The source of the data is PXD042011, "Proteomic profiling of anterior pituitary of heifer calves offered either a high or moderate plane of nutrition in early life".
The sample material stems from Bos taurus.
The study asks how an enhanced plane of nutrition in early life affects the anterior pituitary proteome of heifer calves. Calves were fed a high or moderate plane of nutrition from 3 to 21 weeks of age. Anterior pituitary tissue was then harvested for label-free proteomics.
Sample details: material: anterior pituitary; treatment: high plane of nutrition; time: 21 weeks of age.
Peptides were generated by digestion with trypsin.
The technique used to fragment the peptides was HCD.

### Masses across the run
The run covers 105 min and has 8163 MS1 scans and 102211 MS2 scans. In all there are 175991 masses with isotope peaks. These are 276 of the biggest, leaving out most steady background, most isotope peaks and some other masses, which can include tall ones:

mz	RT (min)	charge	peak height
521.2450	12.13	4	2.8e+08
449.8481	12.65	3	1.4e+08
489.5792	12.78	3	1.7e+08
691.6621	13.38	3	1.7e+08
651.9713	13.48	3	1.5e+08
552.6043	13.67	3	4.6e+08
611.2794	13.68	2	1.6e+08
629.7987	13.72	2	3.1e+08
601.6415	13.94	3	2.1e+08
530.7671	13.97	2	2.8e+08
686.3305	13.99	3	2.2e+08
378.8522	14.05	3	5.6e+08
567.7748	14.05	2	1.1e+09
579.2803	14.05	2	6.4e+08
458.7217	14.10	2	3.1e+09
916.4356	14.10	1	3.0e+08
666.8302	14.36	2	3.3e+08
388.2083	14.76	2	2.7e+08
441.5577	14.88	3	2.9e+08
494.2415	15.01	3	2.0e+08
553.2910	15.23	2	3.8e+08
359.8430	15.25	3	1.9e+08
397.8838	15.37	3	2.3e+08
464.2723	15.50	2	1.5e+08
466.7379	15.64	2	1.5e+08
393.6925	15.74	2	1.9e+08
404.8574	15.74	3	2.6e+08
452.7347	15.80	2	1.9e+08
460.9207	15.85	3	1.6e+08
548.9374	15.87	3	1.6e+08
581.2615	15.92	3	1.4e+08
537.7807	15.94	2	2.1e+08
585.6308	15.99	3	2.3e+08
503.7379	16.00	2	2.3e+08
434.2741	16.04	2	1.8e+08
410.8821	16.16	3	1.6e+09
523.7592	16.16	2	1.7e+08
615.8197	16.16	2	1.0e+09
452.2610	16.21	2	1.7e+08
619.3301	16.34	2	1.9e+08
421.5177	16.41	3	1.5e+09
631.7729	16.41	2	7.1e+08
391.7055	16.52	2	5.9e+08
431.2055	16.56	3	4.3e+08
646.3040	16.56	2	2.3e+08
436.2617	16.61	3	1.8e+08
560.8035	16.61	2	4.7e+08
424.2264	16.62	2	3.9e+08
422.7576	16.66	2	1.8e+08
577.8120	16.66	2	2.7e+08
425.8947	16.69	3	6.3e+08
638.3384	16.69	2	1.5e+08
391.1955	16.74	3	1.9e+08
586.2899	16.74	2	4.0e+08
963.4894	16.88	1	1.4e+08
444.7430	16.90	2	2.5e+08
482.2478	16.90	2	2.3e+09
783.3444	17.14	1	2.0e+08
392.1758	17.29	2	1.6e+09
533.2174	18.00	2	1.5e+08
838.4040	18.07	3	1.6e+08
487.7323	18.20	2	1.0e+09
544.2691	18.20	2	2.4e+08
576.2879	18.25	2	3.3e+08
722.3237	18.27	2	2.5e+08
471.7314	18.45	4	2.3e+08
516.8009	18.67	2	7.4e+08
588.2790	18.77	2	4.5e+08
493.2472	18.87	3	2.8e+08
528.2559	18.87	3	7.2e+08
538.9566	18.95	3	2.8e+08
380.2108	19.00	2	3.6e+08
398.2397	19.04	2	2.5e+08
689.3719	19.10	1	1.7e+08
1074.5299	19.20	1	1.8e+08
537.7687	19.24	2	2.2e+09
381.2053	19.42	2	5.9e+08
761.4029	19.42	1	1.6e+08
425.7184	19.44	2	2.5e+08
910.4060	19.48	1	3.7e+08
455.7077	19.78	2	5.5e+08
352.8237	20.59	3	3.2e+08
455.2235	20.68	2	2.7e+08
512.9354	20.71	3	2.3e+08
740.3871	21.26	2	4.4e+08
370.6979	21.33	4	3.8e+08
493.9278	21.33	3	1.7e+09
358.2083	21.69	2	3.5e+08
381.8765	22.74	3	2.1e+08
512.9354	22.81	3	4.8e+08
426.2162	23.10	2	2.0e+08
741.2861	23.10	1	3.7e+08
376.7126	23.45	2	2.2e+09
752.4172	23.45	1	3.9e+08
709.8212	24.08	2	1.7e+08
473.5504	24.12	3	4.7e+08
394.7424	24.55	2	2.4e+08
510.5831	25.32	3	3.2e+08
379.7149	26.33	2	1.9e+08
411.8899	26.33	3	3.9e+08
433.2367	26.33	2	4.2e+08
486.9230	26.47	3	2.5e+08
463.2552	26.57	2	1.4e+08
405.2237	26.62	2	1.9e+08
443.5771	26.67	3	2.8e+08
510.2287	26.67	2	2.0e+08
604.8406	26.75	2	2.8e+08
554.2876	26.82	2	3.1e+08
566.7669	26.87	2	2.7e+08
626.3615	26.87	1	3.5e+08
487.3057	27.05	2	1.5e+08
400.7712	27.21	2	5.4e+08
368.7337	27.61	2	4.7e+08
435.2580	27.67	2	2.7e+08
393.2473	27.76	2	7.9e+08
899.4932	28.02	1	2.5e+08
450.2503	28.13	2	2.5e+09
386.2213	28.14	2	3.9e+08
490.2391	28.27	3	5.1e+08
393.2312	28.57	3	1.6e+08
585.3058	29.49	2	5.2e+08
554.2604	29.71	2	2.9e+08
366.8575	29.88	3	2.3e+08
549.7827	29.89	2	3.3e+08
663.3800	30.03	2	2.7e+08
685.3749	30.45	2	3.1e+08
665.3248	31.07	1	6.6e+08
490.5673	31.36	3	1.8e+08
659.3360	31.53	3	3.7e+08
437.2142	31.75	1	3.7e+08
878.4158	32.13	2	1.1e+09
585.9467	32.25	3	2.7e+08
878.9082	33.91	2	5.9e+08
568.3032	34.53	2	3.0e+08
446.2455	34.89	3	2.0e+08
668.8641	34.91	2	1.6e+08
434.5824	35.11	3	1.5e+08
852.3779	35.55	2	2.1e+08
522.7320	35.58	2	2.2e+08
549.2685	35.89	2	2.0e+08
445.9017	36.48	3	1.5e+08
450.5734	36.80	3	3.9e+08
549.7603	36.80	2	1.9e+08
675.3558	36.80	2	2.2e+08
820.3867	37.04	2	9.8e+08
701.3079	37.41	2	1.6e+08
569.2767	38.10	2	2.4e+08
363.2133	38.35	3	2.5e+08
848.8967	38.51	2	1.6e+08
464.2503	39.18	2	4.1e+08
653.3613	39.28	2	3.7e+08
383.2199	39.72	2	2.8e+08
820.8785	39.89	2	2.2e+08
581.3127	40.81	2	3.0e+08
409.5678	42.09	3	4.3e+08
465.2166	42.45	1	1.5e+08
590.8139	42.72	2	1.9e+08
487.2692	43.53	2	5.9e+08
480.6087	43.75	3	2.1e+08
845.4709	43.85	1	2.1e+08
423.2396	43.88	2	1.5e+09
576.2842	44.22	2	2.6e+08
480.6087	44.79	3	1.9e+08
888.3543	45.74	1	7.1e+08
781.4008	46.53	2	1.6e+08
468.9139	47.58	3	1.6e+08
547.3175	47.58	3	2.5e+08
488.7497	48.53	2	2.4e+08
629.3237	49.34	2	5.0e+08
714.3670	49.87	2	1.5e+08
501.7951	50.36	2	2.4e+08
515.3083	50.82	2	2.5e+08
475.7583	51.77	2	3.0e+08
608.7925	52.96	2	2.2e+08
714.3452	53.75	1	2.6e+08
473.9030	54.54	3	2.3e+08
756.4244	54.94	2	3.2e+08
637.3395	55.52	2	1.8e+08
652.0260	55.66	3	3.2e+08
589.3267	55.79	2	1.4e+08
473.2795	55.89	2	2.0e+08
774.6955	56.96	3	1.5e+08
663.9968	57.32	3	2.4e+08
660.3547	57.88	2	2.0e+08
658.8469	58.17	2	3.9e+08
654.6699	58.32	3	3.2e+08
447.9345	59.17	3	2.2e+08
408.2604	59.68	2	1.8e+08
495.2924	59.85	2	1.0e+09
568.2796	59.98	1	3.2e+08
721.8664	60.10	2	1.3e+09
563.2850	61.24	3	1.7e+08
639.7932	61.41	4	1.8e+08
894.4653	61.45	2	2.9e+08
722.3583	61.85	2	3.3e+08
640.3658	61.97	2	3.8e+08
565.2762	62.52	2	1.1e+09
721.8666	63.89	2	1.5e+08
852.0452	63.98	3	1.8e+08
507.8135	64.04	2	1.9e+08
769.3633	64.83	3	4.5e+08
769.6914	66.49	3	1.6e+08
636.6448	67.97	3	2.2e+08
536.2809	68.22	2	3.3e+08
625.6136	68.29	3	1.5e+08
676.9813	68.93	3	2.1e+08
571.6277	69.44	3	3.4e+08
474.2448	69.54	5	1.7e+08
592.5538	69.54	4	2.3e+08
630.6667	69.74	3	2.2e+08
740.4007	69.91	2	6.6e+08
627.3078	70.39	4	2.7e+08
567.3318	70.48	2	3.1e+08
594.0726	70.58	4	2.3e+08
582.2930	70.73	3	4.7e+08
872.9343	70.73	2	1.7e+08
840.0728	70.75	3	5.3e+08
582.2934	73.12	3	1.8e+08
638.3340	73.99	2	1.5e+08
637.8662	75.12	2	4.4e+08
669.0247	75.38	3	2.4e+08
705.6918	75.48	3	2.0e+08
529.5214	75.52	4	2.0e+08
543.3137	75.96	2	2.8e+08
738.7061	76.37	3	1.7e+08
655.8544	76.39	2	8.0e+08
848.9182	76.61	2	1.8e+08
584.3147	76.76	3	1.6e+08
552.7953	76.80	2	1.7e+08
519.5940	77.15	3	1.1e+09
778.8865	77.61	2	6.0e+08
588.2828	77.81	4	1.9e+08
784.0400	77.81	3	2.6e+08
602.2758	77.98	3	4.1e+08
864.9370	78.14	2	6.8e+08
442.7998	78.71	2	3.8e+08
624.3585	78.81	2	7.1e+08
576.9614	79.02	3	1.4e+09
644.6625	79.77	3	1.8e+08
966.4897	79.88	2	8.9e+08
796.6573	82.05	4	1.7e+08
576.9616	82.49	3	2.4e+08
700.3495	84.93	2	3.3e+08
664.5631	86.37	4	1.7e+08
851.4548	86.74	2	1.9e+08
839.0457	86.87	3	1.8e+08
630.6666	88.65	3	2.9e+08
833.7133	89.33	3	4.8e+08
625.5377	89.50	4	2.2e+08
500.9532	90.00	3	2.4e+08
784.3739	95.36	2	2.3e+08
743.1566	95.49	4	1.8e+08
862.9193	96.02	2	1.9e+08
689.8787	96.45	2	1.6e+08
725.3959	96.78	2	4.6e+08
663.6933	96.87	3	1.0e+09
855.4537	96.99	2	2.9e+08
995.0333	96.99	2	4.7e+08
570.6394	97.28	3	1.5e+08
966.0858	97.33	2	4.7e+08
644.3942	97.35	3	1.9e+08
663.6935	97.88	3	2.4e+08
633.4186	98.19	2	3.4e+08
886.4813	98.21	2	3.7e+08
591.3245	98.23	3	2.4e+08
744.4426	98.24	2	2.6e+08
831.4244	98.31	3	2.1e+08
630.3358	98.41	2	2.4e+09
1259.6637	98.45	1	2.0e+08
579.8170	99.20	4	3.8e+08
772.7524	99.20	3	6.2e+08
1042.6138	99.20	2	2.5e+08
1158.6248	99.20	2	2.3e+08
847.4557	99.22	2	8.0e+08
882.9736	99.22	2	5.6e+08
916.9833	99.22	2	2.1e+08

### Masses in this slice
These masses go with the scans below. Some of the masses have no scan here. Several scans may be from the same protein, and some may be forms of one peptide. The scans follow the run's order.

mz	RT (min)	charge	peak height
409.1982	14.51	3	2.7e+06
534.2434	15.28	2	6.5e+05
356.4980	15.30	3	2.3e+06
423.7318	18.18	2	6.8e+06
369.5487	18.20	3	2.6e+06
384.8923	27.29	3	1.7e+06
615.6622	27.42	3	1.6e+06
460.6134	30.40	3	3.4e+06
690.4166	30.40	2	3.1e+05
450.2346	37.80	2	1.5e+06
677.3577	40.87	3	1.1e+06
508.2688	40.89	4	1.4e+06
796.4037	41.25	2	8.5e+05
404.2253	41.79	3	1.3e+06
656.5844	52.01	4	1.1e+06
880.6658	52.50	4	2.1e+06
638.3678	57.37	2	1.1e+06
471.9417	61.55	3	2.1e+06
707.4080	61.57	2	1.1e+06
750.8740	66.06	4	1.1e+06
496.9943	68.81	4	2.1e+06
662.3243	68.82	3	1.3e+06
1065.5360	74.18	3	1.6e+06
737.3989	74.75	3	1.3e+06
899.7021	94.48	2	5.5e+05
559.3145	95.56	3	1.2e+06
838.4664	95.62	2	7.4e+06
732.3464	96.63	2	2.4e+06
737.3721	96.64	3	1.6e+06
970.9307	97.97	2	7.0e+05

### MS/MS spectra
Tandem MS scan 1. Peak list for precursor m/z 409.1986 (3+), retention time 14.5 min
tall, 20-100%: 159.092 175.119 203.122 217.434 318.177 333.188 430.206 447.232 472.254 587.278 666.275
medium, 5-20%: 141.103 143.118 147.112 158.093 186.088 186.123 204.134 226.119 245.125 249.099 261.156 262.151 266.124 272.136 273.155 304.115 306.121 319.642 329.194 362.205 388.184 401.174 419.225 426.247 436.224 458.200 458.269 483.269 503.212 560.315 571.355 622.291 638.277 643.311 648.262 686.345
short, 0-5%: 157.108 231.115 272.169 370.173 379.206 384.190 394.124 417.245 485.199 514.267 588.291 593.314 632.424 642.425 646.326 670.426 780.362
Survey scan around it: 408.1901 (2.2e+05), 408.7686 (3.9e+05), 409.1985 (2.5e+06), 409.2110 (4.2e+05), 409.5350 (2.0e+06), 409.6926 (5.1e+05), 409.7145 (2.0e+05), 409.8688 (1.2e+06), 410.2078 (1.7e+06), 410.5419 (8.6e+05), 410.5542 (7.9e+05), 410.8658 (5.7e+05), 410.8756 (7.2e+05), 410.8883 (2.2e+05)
First choice: SGKDDYINASR 99%
Ion assignments:
157.108  y(1)-H2O
158.093  y(1)-NH3
175.119  y(1)
186.088  internal NA
186.123  internal GK
245.125  y(2)-NH3
262.151  y(2)
273.155  b(3)
333.188  y(3)
370.173  b(4)-H2O
388.184  b(4)
394.124  internal DDY
430.206  y(4)-NH3
447.232  y(4)
485.199  b(5)-H2O
503.212  b(5)
560.315  y(5)
638.277  a(6)
648.262  b(6)-H2O
666.275  b(6)

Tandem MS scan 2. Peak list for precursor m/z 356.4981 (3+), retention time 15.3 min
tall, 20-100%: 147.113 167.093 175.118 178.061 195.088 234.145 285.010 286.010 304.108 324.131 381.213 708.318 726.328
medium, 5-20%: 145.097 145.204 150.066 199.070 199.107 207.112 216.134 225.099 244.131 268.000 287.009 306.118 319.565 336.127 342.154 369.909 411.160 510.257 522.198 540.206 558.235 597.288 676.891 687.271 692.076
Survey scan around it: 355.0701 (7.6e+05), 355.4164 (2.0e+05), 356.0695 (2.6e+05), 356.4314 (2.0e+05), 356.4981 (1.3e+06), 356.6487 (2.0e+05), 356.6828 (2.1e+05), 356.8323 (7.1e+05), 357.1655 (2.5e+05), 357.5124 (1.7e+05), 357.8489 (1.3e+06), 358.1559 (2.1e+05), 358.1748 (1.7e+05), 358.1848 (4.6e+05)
First choice: FGHESEFSK 99%
Ion assignments:
147.113  y(1)
216.134  y(2)-H2O
234.145  y(2)
306.118  internal GHE-H2O
324.131  internal GHE
342.154  b(3)
381.213  y(3)
411.160  internal GHES
510.257  y(4)
558.235  b(5)
597.288  y(5)
687.271  b(6)
708.318  y(6)-H2O
726.328  y(6)

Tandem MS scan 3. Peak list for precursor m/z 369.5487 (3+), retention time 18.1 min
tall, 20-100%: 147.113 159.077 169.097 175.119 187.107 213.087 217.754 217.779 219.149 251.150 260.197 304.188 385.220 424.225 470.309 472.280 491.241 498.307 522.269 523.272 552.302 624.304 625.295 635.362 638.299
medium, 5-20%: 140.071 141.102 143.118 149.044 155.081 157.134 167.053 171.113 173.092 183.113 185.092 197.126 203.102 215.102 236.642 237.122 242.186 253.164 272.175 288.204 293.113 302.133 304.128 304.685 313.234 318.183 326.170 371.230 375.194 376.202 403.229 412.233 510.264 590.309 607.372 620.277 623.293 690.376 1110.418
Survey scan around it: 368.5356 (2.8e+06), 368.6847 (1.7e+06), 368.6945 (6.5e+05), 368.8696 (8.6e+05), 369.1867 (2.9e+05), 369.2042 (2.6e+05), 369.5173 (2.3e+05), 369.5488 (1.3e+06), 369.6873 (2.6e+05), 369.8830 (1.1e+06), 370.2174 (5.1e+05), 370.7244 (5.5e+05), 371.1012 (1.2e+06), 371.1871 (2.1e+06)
First choice: LRDLHPDLK 99%
Ion assignments:
147.113  y(1)
236.642  y(4)^2
242.186  y(2)-H2O
253.164  b(2)-NH3
260.197  y(2)
318.183  b(5)^2
326.170  internal PDL
385.220  b(3)
424.225  b(7)^2
470.309  a(4)
472.280  y(4)
498.307  b(4)
607.372  a(5)
635.362  b(5)

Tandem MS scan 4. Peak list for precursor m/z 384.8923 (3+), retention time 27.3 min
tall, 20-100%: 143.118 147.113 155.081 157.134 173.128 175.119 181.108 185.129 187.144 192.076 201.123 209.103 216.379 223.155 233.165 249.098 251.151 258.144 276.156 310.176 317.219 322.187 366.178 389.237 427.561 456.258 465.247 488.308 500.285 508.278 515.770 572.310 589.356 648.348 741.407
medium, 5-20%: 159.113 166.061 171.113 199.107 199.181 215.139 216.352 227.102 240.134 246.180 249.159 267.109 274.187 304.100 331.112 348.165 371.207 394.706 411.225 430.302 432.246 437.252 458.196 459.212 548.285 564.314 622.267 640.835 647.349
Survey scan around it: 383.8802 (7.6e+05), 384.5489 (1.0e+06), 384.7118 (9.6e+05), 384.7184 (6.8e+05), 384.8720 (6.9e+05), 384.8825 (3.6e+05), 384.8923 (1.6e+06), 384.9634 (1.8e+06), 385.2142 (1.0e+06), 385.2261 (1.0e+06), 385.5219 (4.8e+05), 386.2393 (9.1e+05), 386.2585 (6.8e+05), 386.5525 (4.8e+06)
First choice: VEHVVTVLEK 99%
Ion assignments:
147.113  y(1)
201.123  a(2)
258.144  y(2)-H2O
276.156  y(2)
348.165  b(3)-H2O
366.178  b(3)
389.237  y(3)
437.252  a(4)
465.247  b(4)
488.308  y(4)
564.314  b(5)
589.356  y(5)
647.349  b(6)-H2O

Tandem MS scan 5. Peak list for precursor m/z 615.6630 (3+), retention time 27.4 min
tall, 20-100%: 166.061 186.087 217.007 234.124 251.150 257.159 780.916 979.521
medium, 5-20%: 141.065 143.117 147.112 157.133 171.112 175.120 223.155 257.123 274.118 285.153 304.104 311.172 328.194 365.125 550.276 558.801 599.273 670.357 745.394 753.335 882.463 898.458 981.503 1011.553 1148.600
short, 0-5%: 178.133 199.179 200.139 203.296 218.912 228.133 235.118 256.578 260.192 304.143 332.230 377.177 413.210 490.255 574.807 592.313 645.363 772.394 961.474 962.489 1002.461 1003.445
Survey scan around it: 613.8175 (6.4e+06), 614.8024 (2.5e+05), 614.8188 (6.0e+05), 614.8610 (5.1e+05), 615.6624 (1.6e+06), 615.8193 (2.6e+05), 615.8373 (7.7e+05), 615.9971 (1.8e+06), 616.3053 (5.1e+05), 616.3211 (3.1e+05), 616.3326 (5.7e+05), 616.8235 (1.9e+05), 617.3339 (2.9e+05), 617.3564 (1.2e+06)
First choice: GGAVAGNVAHILDSNHGKK 99%
Ion assignments:
147.112  y(1)
186.087  b(3)
228.133  internal GAV
257.159  a(4)
285.153  b(4)
332.230  y(3)
413.210  b(6)
574.807  y(10)^2
670.357  y(6)
745.394  y(14)^2
772.394  y(15)-NH3^2
780.916  y(15)^2
898.458  y(8)
1011.553  y(9)
1148.600  y(10)

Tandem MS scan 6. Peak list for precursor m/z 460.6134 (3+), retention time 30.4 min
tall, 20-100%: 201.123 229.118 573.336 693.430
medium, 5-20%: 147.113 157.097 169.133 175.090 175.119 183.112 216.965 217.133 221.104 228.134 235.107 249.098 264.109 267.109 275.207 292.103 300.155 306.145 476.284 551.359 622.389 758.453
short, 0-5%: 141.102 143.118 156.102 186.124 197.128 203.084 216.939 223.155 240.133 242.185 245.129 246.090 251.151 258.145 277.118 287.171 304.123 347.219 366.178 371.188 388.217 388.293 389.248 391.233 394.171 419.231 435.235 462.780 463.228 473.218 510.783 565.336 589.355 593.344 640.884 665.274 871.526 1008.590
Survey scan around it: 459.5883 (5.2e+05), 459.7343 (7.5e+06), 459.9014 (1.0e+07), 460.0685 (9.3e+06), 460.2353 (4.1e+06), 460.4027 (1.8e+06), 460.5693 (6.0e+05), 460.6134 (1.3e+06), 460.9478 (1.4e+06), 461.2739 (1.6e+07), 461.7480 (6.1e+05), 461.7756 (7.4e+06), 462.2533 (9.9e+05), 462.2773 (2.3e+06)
Compared with scan 4, this peptide measures about 227.16 Da heavier. Recurring here: scan 4's y(1) and y(5). Shifted by that mass: scan 4's b(3) to 593.344 (b(5) here).
First choice: VKVEHVVTVLEK 90%
Ion assignments:
147.113  y(1)
258.145  y(2)-H2O
462.780  y(8)^2
589.355  y(5)
593.344  b(5)
640.884  y(11)^2
Probably mixed in: DIAAYIKK, charge 2, m/z 461.27; its peaks: b(2) 229.118, y(2) 275.207, b(3) 300.155, y(3) 388.293, y(4) 551.359, y(5) 622.389, y(6) 693.430

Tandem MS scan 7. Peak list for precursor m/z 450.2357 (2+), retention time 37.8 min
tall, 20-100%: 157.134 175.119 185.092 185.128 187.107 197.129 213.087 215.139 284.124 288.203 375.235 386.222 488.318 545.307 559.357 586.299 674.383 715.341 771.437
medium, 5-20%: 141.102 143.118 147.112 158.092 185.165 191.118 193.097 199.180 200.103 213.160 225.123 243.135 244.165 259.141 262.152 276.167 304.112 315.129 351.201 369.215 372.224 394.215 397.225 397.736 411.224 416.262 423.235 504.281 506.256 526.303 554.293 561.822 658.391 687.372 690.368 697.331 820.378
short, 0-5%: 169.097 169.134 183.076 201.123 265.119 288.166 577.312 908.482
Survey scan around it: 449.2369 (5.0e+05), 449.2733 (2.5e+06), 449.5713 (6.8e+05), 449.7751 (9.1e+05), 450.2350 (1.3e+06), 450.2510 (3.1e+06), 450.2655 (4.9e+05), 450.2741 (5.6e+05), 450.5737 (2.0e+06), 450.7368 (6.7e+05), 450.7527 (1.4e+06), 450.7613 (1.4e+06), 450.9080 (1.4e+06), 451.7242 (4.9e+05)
First choice: ALEYFTR 99%
Ion assignments:
157.134  a(2)
158.092  y(1)-NH3
175.119  y(1)
185.128  b(2)
259.141  y(2)-NH3
276.167  y(2)
423.235  y(3)
586.299  y(4)
697.331  y(5)-H2O
715.341  y(5)
Probably mixed in: GAPDAILSR, charge 2, m/z 450.25; its peaks: y(2) 262.152, y(3) 375.235, y(4) 488.318, y(5) 559.357, y(6) 674.383, y(7) 771.437

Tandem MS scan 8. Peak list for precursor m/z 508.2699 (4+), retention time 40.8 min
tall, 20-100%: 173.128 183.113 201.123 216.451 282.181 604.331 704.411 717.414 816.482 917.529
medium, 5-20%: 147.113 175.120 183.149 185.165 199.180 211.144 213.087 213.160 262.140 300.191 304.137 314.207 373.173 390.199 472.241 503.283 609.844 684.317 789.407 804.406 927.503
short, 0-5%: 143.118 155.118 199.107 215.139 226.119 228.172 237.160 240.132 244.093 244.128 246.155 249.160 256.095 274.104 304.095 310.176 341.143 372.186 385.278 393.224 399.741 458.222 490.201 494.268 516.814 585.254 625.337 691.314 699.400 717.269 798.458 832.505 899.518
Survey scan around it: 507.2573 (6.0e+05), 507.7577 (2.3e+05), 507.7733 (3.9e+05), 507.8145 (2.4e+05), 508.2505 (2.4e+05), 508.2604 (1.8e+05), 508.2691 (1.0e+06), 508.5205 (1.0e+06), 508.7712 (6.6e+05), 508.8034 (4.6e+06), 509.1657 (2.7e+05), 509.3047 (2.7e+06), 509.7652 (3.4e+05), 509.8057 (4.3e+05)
First choice: VKEDPDQGESIKPLTFAR 90%
Ion assignments:
175.120  y(1)
211.144  b(2)-NH3
228.172  b(2)
246.155  y(2)
393.224  y(3)
472.241  b(4)
494.268  y(4)
516.814  y(9)^2
609.844  y(11)^2
684.317  b(6)
704.411  y(6)
832.505  y(7)

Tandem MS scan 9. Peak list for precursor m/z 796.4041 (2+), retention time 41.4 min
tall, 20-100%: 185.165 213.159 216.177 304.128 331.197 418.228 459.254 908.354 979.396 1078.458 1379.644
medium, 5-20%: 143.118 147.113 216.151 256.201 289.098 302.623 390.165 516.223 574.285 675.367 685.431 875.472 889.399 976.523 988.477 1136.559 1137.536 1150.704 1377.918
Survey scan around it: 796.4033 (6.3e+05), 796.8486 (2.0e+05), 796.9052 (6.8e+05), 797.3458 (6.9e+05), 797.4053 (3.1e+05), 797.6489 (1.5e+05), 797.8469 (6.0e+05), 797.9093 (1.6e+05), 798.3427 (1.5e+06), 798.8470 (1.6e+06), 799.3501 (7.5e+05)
First choice: LVGDAC(+57.02)TSLSAVSPSK 99%
Ion assignments:
147.113  y(1)
185.165  a(2)
213.159  b(2)
331.197  y(3)
418.228  y(4)
675.367  y(7)
875.472  y(9)
976.523  y(10)
1136.559  y(11)
1379.644  y(14)

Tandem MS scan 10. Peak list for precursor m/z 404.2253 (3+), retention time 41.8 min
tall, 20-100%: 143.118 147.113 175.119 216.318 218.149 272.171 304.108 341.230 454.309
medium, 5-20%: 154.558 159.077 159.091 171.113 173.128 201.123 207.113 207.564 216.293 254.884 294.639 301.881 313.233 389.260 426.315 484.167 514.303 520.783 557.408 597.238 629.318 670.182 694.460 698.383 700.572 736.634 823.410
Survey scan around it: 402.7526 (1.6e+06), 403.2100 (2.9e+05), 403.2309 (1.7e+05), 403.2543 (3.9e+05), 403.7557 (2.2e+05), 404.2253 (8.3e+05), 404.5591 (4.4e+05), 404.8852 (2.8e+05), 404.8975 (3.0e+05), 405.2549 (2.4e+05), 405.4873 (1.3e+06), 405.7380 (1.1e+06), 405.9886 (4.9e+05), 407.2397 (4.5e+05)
First choice: GLGEC(+57.02)HLLLAK 99%
Ion assignments:
143.118  a(2)
147.113  y(1)
171.113  b(2)
201.123  y(2)-NH3
218.149  y(2)
520.783  y(9)^2
557.408  y(5)
694.460  y(6)

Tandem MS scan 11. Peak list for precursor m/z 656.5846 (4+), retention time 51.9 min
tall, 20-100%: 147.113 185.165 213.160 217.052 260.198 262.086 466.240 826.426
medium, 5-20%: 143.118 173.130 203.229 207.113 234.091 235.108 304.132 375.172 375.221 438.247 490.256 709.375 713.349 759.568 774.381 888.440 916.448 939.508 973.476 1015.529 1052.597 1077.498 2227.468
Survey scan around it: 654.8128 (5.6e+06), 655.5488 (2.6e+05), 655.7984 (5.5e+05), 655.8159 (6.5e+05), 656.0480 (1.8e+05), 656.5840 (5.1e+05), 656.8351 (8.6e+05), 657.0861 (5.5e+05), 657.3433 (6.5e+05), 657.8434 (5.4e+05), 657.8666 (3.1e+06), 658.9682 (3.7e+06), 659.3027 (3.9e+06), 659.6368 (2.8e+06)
First choice: LVSGIAHPGPAAGVYETTQHFN(+0.98)DIK 90%
Ion assignments:
147.113  y(1)
185.165  a(2)
213.160  b(2)
260.198  y(2)
375.221  y(3)
490.256  y(4)
774.381  y(6)
973.476  y(18)^2
1077.498  y(20)^2

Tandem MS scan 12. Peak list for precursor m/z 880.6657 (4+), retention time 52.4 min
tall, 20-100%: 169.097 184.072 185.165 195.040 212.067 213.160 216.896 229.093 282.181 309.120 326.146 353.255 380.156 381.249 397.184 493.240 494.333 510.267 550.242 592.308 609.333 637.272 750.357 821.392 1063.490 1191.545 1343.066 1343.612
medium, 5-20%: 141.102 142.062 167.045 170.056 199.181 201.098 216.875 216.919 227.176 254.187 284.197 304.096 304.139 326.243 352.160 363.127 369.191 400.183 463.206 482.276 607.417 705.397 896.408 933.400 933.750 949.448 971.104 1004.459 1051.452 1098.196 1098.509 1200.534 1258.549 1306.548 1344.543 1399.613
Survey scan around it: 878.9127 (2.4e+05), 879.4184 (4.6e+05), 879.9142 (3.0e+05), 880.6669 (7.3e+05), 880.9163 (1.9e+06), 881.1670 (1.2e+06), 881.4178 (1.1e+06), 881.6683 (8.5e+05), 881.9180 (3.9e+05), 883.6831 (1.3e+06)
First choice: NNPAIVIIGNN(+0.98)GQIHYDHQNDGANQALSSC(+57.02)QR 50% or NNPAIVIIGNNGQIHYDHQN(+0.98)DGANQALSSC(+57.02)QR 20% or NNPAIVIIGN(+0.98)NGQIHYDHQNDGANQALSSC(+57.02)QR 10%
Ion assignments (best match):
141.102  internal PA-CO
169.097  internal PA
185.165  internal IV-CO
199.181  internal II-CO
201.098  a(2)
212.067  b(2)-NH3
213.160  internal IV
227.176  internal II
229.093  b(2)
282.181  internal PAI
284.197  internal AIV
309.120  b(3)-NH3
326.146  b(3)
326.243  internal IVI
380.156  b(4)-NH3
381.249  internal PAIV
397.184  b(4)
400.183  internal IGNN(+0.98)
463.206  y(3)
493.240  b(5)-NH3
494.333  internal PAIVI
510.267  b(5)
550.242  y(4)
592.308  b(6)-NH3
607.417  internal PAIVII
609.333  b(6)
637.272  y(5)
705.397  b(7)-NH3
750.357  y(6)
821.392  y(7)
933.400  y(25)^3
949.448  y(8)
971.104  y(26)^3
1063.490  y(9)
1191.545  y(11)
1343.066  y(24)^2
1399.613  y(25)^2

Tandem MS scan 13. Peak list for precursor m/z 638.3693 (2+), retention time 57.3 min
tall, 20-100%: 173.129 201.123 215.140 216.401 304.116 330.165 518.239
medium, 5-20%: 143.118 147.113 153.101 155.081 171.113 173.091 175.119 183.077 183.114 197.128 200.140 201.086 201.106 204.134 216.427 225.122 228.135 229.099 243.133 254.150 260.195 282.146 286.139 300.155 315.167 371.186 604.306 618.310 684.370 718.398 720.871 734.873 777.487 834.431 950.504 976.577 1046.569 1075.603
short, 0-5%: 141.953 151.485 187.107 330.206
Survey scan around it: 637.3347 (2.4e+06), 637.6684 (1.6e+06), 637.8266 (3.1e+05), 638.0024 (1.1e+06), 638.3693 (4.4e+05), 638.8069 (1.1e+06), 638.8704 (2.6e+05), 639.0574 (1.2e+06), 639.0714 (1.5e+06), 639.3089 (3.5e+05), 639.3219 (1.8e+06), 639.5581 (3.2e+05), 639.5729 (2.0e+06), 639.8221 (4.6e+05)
First choice: EAVAQYQLIIK 99%
Ion assignments:
147.113  y(1)
173.091  a(2)
183.077  b(2)-H2O
201.086  b(2)
260.195  y(2)
282.146  b(3)-H2O
300.155  b(3)
371.186  b(4)
777.487  y(6)
976.577  y(8)

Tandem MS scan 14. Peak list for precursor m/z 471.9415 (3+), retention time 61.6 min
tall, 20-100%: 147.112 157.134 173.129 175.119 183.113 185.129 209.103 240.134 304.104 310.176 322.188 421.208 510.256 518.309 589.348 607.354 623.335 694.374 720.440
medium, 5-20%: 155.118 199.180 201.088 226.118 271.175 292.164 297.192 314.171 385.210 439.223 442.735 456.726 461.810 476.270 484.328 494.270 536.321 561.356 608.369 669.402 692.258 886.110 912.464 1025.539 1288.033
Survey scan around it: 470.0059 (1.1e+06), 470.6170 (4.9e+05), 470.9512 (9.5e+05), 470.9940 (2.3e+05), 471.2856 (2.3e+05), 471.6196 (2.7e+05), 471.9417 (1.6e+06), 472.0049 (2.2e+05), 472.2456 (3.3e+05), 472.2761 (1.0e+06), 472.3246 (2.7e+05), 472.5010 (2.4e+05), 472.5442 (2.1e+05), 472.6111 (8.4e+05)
First choice: AHILTALAIAEYK 99%
Ion assignments:
147.112  y(1)
157.134  internal AL-CO
185.129  internal AL
201.088  internal AE
209.103  b(2)
292.164  y(2)-H2O
310.176  y(2)
314.171  internal IAE
322.188  b(3)
385.210  internal AIAE
421.208  y(3)-H2O
439.223  y(3)
510.256  y(4)
518.309  b(5)-H2O
536.321  b(5)
589.348  b(6)-H2O
607.354  b(6)
623.335  y(5)
694.374  y(6)
720.440  b(7)

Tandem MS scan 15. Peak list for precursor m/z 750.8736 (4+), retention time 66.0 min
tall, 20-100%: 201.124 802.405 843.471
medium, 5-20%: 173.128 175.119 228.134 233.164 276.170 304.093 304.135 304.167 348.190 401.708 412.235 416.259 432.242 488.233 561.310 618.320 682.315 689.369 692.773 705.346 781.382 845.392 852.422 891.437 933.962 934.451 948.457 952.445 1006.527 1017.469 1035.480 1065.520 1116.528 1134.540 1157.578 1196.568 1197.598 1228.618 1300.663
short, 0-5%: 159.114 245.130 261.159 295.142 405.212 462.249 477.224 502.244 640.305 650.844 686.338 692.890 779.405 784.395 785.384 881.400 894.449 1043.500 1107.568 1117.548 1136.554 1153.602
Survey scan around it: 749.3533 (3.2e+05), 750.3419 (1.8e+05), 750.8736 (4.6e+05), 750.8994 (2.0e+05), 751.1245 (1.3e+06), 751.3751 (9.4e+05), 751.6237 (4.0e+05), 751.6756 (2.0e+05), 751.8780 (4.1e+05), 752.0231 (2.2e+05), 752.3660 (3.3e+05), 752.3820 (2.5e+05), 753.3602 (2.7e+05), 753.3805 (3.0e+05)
First choice: (+57.02)-GPHLVQSDGSVPFWAHAGNAIPSSDQIR 35% or GPH(+57.02)LVQSDGSVPFWAHAGNAIPSSDQIR 30%
Ion assignments (best match):
175.119  y(1)
228.134  internal VQ
245.130  internal PF
401.708  y(7)^2
416.259  y(3)
462.249  b(4)
502.244  internal PFWA
561.310  b(5)
618.320  y(5)
689.369  b(6)
705.346  y(6)
784.395  y(7)-H2O
785.384  y(7)-NH3
802.405  y(7)
891.437  b(8)
933.962  y(17)^2
948.457  b(9)
1017.469  b(10)-H2O
1035.480  b(10)
1043.500  b(20)^2
1116.528  b(11)-H2O
1117.548  b(11)-NH3
1134.540  b(11)
1157.578  y(11)
1228.618  y(12)

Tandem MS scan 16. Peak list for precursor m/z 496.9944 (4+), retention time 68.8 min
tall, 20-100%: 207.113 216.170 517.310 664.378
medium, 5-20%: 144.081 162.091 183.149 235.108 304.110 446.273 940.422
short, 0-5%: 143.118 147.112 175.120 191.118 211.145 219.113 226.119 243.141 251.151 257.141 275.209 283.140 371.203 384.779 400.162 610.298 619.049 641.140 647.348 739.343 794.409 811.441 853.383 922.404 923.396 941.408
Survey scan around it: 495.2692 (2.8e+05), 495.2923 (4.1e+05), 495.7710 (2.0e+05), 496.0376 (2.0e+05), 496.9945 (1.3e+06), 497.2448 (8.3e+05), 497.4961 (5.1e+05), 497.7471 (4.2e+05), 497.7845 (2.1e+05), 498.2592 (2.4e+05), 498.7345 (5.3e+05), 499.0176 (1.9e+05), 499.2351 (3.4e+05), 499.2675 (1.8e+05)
First choice: SFPLHFDENSFFAGNKK 90%
Ion assignments:
147.112  y(1)
183.149  internal PL-CO
191.118  internal FA-CO
207.113  a(2)
211.145  internal PL
219.113  internal FA
235.108  b(2)
251.151  internal LH
275.209  y(2)
371.203  internal AGNK
400.162  internal HFD
446.273  y(4)
517.310  y(5)
610.298  internal PLHFD
647.348  y(6)-NH3
664.378  y(6)
739.343  internal PLHFDE
794.409  y(7)-NH3
811.441  y(7)

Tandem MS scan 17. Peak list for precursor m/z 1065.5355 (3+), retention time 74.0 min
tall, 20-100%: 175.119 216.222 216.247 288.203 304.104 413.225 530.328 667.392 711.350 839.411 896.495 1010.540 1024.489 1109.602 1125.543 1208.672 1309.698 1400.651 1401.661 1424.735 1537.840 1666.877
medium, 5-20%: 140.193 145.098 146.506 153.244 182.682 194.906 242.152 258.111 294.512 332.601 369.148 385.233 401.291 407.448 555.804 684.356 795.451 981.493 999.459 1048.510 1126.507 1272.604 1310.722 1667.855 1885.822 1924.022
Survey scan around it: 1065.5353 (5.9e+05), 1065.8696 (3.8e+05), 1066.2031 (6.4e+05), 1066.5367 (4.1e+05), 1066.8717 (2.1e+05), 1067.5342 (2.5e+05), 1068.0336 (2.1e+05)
First choice: RGAGAP(+15.99)GQQGQTFQQELDTVVNTQHEILR 70%
Ion assignments:
175.119  y(1)
288.203  y(2)
385.233  a(5)
401.291  y(3)
413.225  b(5)
530.328  y(4)
667.392  y(5)
711.350  b(8)
795.451  y(6)
839.411  b(9)
896.495  y(7)
1010.540  y(8)
1024.489  b(11)
1109.602  y(9)
1125.543  b(12)
1208.672  y(10)
1272.604  b(13)
1400.651  b(14)
1401.661  b(14) iso1
1424.735  y(12)
1537.840  y(13)
1666.877  y(14)

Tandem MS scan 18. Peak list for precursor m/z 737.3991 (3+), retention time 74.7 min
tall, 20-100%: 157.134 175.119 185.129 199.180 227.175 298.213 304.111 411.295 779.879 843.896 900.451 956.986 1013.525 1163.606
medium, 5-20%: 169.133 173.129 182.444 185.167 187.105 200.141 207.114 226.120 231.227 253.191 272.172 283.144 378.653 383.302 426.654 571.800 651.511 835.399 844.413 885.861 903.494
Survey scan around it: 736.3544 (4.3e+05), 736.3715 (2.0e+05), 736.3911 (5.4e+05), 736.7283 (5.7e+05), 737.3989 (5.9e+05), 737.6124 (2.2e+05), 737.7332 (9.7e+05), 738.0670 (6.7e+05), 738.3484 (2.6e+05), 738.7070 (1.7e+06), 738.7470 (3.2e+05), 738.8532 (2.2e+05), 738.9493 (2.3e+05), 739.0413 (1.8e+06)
First choice: AILLLQTAEDRDAYYVTVR 90%
Ion assignments:
157.134  a(2)
175.119  y(1)
185.129  b(2)
199.180  internal IL-CO
227.175  internal IL
298.213  b(3)
383.302  a(4)
411.295  b(4)
571.800  y(9)^2
779.879  y(13)^2
835.399  y(14)-NH3^2
843.896  y(14)^2
900.451  y(15)^2
956.986  y(16)^2
1013.525  y(17)^2

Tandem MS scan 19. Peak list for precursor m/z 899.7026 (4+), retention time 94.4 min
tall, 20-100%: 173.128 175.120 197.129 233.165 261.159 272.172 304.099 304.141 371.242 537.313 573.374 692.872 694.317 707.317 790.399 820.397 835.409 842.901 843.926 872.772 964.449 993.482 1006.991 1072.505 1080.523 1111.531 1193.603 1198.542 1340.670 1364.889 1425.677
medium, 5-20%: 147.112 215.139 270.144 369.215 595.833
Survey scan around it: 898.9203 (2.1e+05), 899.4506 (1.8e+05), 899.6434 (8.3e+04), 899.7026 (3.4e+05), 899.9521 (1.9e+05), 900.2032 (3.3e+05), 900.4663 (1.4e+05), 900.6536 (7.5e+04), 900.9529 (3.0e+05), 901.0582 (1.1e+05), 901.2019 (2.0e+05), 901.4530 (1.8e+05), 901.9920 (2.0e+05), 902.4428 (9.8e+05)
First choice: LSSVEQADHILFLEGGTIIEAGTHQQLMTNEGR as its M+1 isotope 90%
Ion assignments:
173.128  a(2)
175.120  y(1)
270.144  b(3)-H2O
369.215  b(4)-H2O
707.317  y(6)
820.397  y(7)
842.901  y(15)^2
1006.991  y(19)^2
1080.523  b(10)
1193.603  b(11)
1340.670  b(12)
1425.677  y(13)-NH3

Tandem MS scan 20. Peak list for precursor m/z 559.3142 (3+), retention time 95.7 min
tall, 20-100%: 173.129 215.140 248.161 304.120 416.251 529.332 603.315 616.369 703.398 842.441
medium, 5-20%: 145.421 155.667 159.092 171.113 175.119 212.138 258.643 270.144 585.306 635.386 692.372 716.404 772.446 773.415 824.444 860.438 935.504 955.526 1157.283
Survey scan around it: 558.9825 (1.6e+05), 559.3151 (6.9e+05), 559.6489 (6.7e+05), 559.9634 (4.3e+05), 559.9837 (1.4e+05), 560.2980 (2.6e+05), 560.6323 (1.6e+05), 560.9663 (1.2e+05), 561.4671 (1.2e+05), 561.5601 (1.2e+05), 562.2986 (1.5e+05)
First choice: TPIGSFLGSLSSLPATK 98%
Ion assignments:
171.113  a(2)
248.161  y(2)
270.144  internal PAT
416.251  y(4)
529.332  y(5)
585.306  b(6)-H2O
603.315  b(6)
616.369  y(6)
703.398  y(7)
716.404  b(7)
773.415  b(8)
842.441  b(9)-H2O
860.438  b(9)
955.526  b(10)-H2O

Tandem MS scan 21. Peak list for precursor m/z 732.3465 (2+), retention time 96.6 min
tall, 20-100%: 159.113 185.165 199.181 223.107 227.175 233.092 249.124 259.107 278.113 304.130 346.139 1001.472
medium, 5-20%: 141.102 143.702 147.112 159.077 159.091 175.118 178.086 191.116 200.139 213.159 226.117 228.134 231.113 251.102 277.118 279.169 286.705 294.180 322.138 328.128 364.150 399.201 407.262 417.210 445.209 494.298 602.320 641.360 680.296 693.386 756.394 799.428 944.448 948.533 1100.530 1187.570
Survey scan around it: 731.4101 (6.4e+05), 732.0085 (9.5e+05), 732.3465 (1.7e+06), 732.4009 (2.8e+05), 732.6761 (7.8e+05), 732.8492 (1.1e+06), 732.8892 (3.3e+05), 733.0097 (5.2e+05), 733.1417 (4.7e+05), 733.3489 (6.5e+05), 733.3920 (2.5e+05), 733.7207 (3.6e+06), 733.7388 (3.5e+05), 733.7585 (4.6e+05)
First choice: EFSVGGMDFSLFK 99%
Ion assignments:
147.112  y(1)
249.124  a(2)
259.107  b(2)-H2O
277.118  b(2)
294.180  y(2)
346.139  b(3)-H2O
364.150  b(3)
407.262  y(3)
445.209  b(4)-H2O
494.298  y(4)
641.360  y(5)
756.394  y(6)
944.448  y(8)
1001.472  y(9)
1100.530  y(10)
1187.570  y(11)

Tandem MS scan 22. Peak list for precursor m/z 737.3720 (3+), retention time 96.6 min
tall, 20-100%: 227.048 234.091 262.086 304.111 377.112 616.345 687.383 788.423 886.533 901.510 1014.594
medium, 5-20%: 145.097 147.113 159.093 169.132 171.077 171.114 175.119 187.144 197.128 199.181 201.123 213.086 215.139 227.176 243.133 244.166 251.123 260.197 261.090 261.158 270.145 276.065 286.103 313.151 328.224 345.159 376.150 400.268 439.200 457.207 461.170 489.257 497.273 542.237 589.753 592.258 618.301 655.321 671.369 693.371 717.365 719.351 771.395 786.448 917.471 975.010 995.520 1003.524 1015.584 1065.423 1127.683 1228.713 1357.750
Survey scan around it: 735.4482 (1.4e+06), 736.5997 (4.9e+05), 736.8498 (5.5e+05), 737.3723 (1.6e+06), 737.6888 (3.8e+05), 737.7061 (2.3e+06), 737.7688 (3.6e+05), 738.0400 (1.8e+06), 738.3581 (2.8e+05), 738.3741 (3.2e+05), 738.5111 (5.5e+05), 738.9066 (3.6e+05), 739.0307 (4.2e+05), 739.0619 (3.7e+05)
First choice: TC(+57.02)DFDTLETLLLTASERPK 99%
Ion assignments:
147.113  y(1)
187.144  internal TL-CO
197.128  internal TL-H2O
199.181  internal LL-CO
215.139  internal TL
227.176  internal LL
234.091  a(2)
243.133  internal LE
244.166  y(2)
262.086  b(2)
276.065  internal C(+57.02)D
328.224  internal TLL
377.112  b(3)
400.268  y(3)
616.345  y(5)
687.383  y(6)
771.395  y(7)-NH3
786.448  y(14)^2
788.423  y(7)
901.510  y(8)
975.010  y(17)^2
1014.594  y(9)
1065.423  b(9)-H2O
1127.683  y(10)
1228.713  y(11)
1357.750  y(12)

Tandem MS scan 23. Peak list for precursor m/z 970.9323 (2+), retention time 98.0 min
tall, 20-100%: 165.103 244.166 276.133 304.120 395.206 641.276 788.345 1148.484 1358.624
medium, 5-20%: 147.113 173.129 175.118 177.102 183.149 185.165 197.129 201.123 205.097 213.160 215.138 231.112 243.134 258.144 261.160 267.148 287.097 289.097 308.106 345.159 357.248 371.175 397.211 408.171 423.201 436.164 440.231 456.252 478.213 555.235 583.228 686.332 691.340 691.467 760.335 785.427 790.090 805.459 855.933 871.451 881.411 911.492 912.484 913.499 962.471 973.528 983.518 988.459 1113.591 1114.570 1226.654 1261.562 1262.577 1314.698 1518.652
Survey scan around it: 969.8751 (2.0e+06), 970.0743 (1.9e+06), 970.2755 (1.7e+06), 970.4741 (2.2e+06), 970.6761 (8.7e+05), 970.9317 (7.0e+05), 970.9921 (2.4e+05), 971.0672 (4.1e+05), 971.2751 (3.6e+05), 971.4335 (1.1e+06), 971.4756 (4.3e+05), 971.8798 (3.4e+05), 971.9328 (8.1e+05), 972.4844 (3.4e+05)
First choice: AGFFC(+57.02)PIC(+57.02)SLFYSDEK 99%
Ion assignments:
147.113  y(1)
258.144  y(2)-H2O
276.133  b(3)
371.175  internal C(+57.02)PI
395.206  a(4)
423.201  b(4)
478.213  y(4)
555.235  a(5)
583.228  b(5)
641.276  y(5)
788.345  y(6)
988.459  y(8)
1148.484  y(9)
1261.562  y(10)
1358.624  y(11)
1518.652  y(12)

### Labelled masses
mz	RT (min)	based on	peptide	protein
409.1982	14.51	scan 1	SGKDDYINASR	PTPN23
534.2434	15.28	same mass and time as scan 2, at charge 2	FGHESEFSK	ZNF638
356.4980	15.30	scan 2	FGHESEFSK	ZNF638
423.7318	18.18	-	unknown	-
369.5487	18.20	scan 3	LRDLHPDLK	UGGT1
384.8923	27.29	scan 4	VEHVVTVLEK	UGGT1
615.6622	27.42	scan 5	GGAVAGNVAHILDSNHGKK	SKIC3
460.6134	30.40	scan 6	VKVEHVVTVLEK	UGGT1
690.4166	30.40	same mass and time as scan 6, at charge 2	VKVEHVVTVLEK	UGGT1
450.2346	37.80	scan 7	ALEYFTR	SKIC3
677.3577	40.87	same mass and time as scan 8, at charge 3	VKEDPDQGESIKPLTFAR	GLT8D1
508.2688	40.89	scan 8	VKEDPDQGESIKPLTFAR	GLT8D1
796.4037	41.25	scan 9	LVGDAC(+57.02)TSLSAVSPSK	SKIC3
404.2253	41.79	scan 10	GLGEC(+57.02)HLLLAK	SKIC3
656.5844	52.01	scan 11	LVSGIAHPGPAAGVYETTQHFN(+0.98)DIK	LMAN1
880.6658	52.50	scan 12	NNPAIVIIGNN(+0.98)GQIHYDHQNDGANQALSSC(+57.02)QR (site uncertain)	LMAN1
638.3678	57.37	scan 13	EAVAQYQLIIK	SKIC3
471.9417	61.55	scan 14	AHILTALAIAEYK	SKIC3
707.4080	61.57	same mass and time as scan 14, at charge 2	AHILTALAIAEYK	SKIC3
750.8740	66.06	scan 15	(+57.02)-GPHLVQSDGSVPFWAHAGNAIPSSDQIR (only a guess)	LMAN1, if the peptide is right
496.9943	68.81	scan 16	SFPLHFDENSFFAGNKK	ERO1A
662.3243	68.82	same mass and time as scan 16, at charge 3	SFPLHFDENSFFAGNKK	ERO1A
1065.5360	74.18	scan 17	RGAGAP(+15.99)GQQGQTFQQELDTVVNTQHEILR (uncertain)	LMAN1, if the peptide is right
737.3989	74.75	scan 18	AILLLQTAEDRDAYYVTVR	SKIC3
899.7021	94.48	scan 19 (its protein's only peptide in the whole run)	LSSVEQADHILFLEGGTIIEAGTHQQLMTNEGR as its M+1 isotope	TAP1 (rests on one peptide)
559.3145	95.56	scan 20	TPIGSFLGSLSSLPATK	ACAT1
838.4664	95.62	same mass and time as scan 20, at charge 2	TPIGSFLGSLSSLPATK	ACAT1
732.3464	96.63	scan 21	EFSVGGMDFSLFK	UGGT1
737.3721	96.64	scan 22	TC(+57.02)DFDTLETLLLTASERPK	UGGT1
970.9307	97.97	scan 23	AGFFC(+57.02)PIC(+57.02)SLFYSDEK	ZNF638

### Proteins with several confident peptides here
- Scans 2 and 23: 2 peptides of Zinc finger protein 638 (ZNF638, A0AAA9TB71). These scans cover residues 722-730 and 2056-2071 of its 2108 residues.
- Scans 3, 4, 6, 21 and 22: 5 peptides of UDP-glucose ceramide glucosyltransferase-like 1 (UGGT1, A0AAA9TE87). These scans cover residues 158-176, 290-298, 584-595 and 850-862 of its 1567 residues.
- Scans 5, 7, 9, 10, 13, 14 and 18: 7 peptides of Superkiller complex protein 3 (SKIC3, A0A3Q1M8Y4). These scans cover residues 859-869, 880-890, 908-914, 928-943, 1215-1233, 1297-1309 and 1421-1439 of its 1772 residues.
- Scans 11 and 12: 2 peptides of Lectin, mannose binding 1 (LMAN1, F1ME46). These scans cover residues 219-250 and 474-498 of its 568 residues. Scans 15 and 17 may belong here too.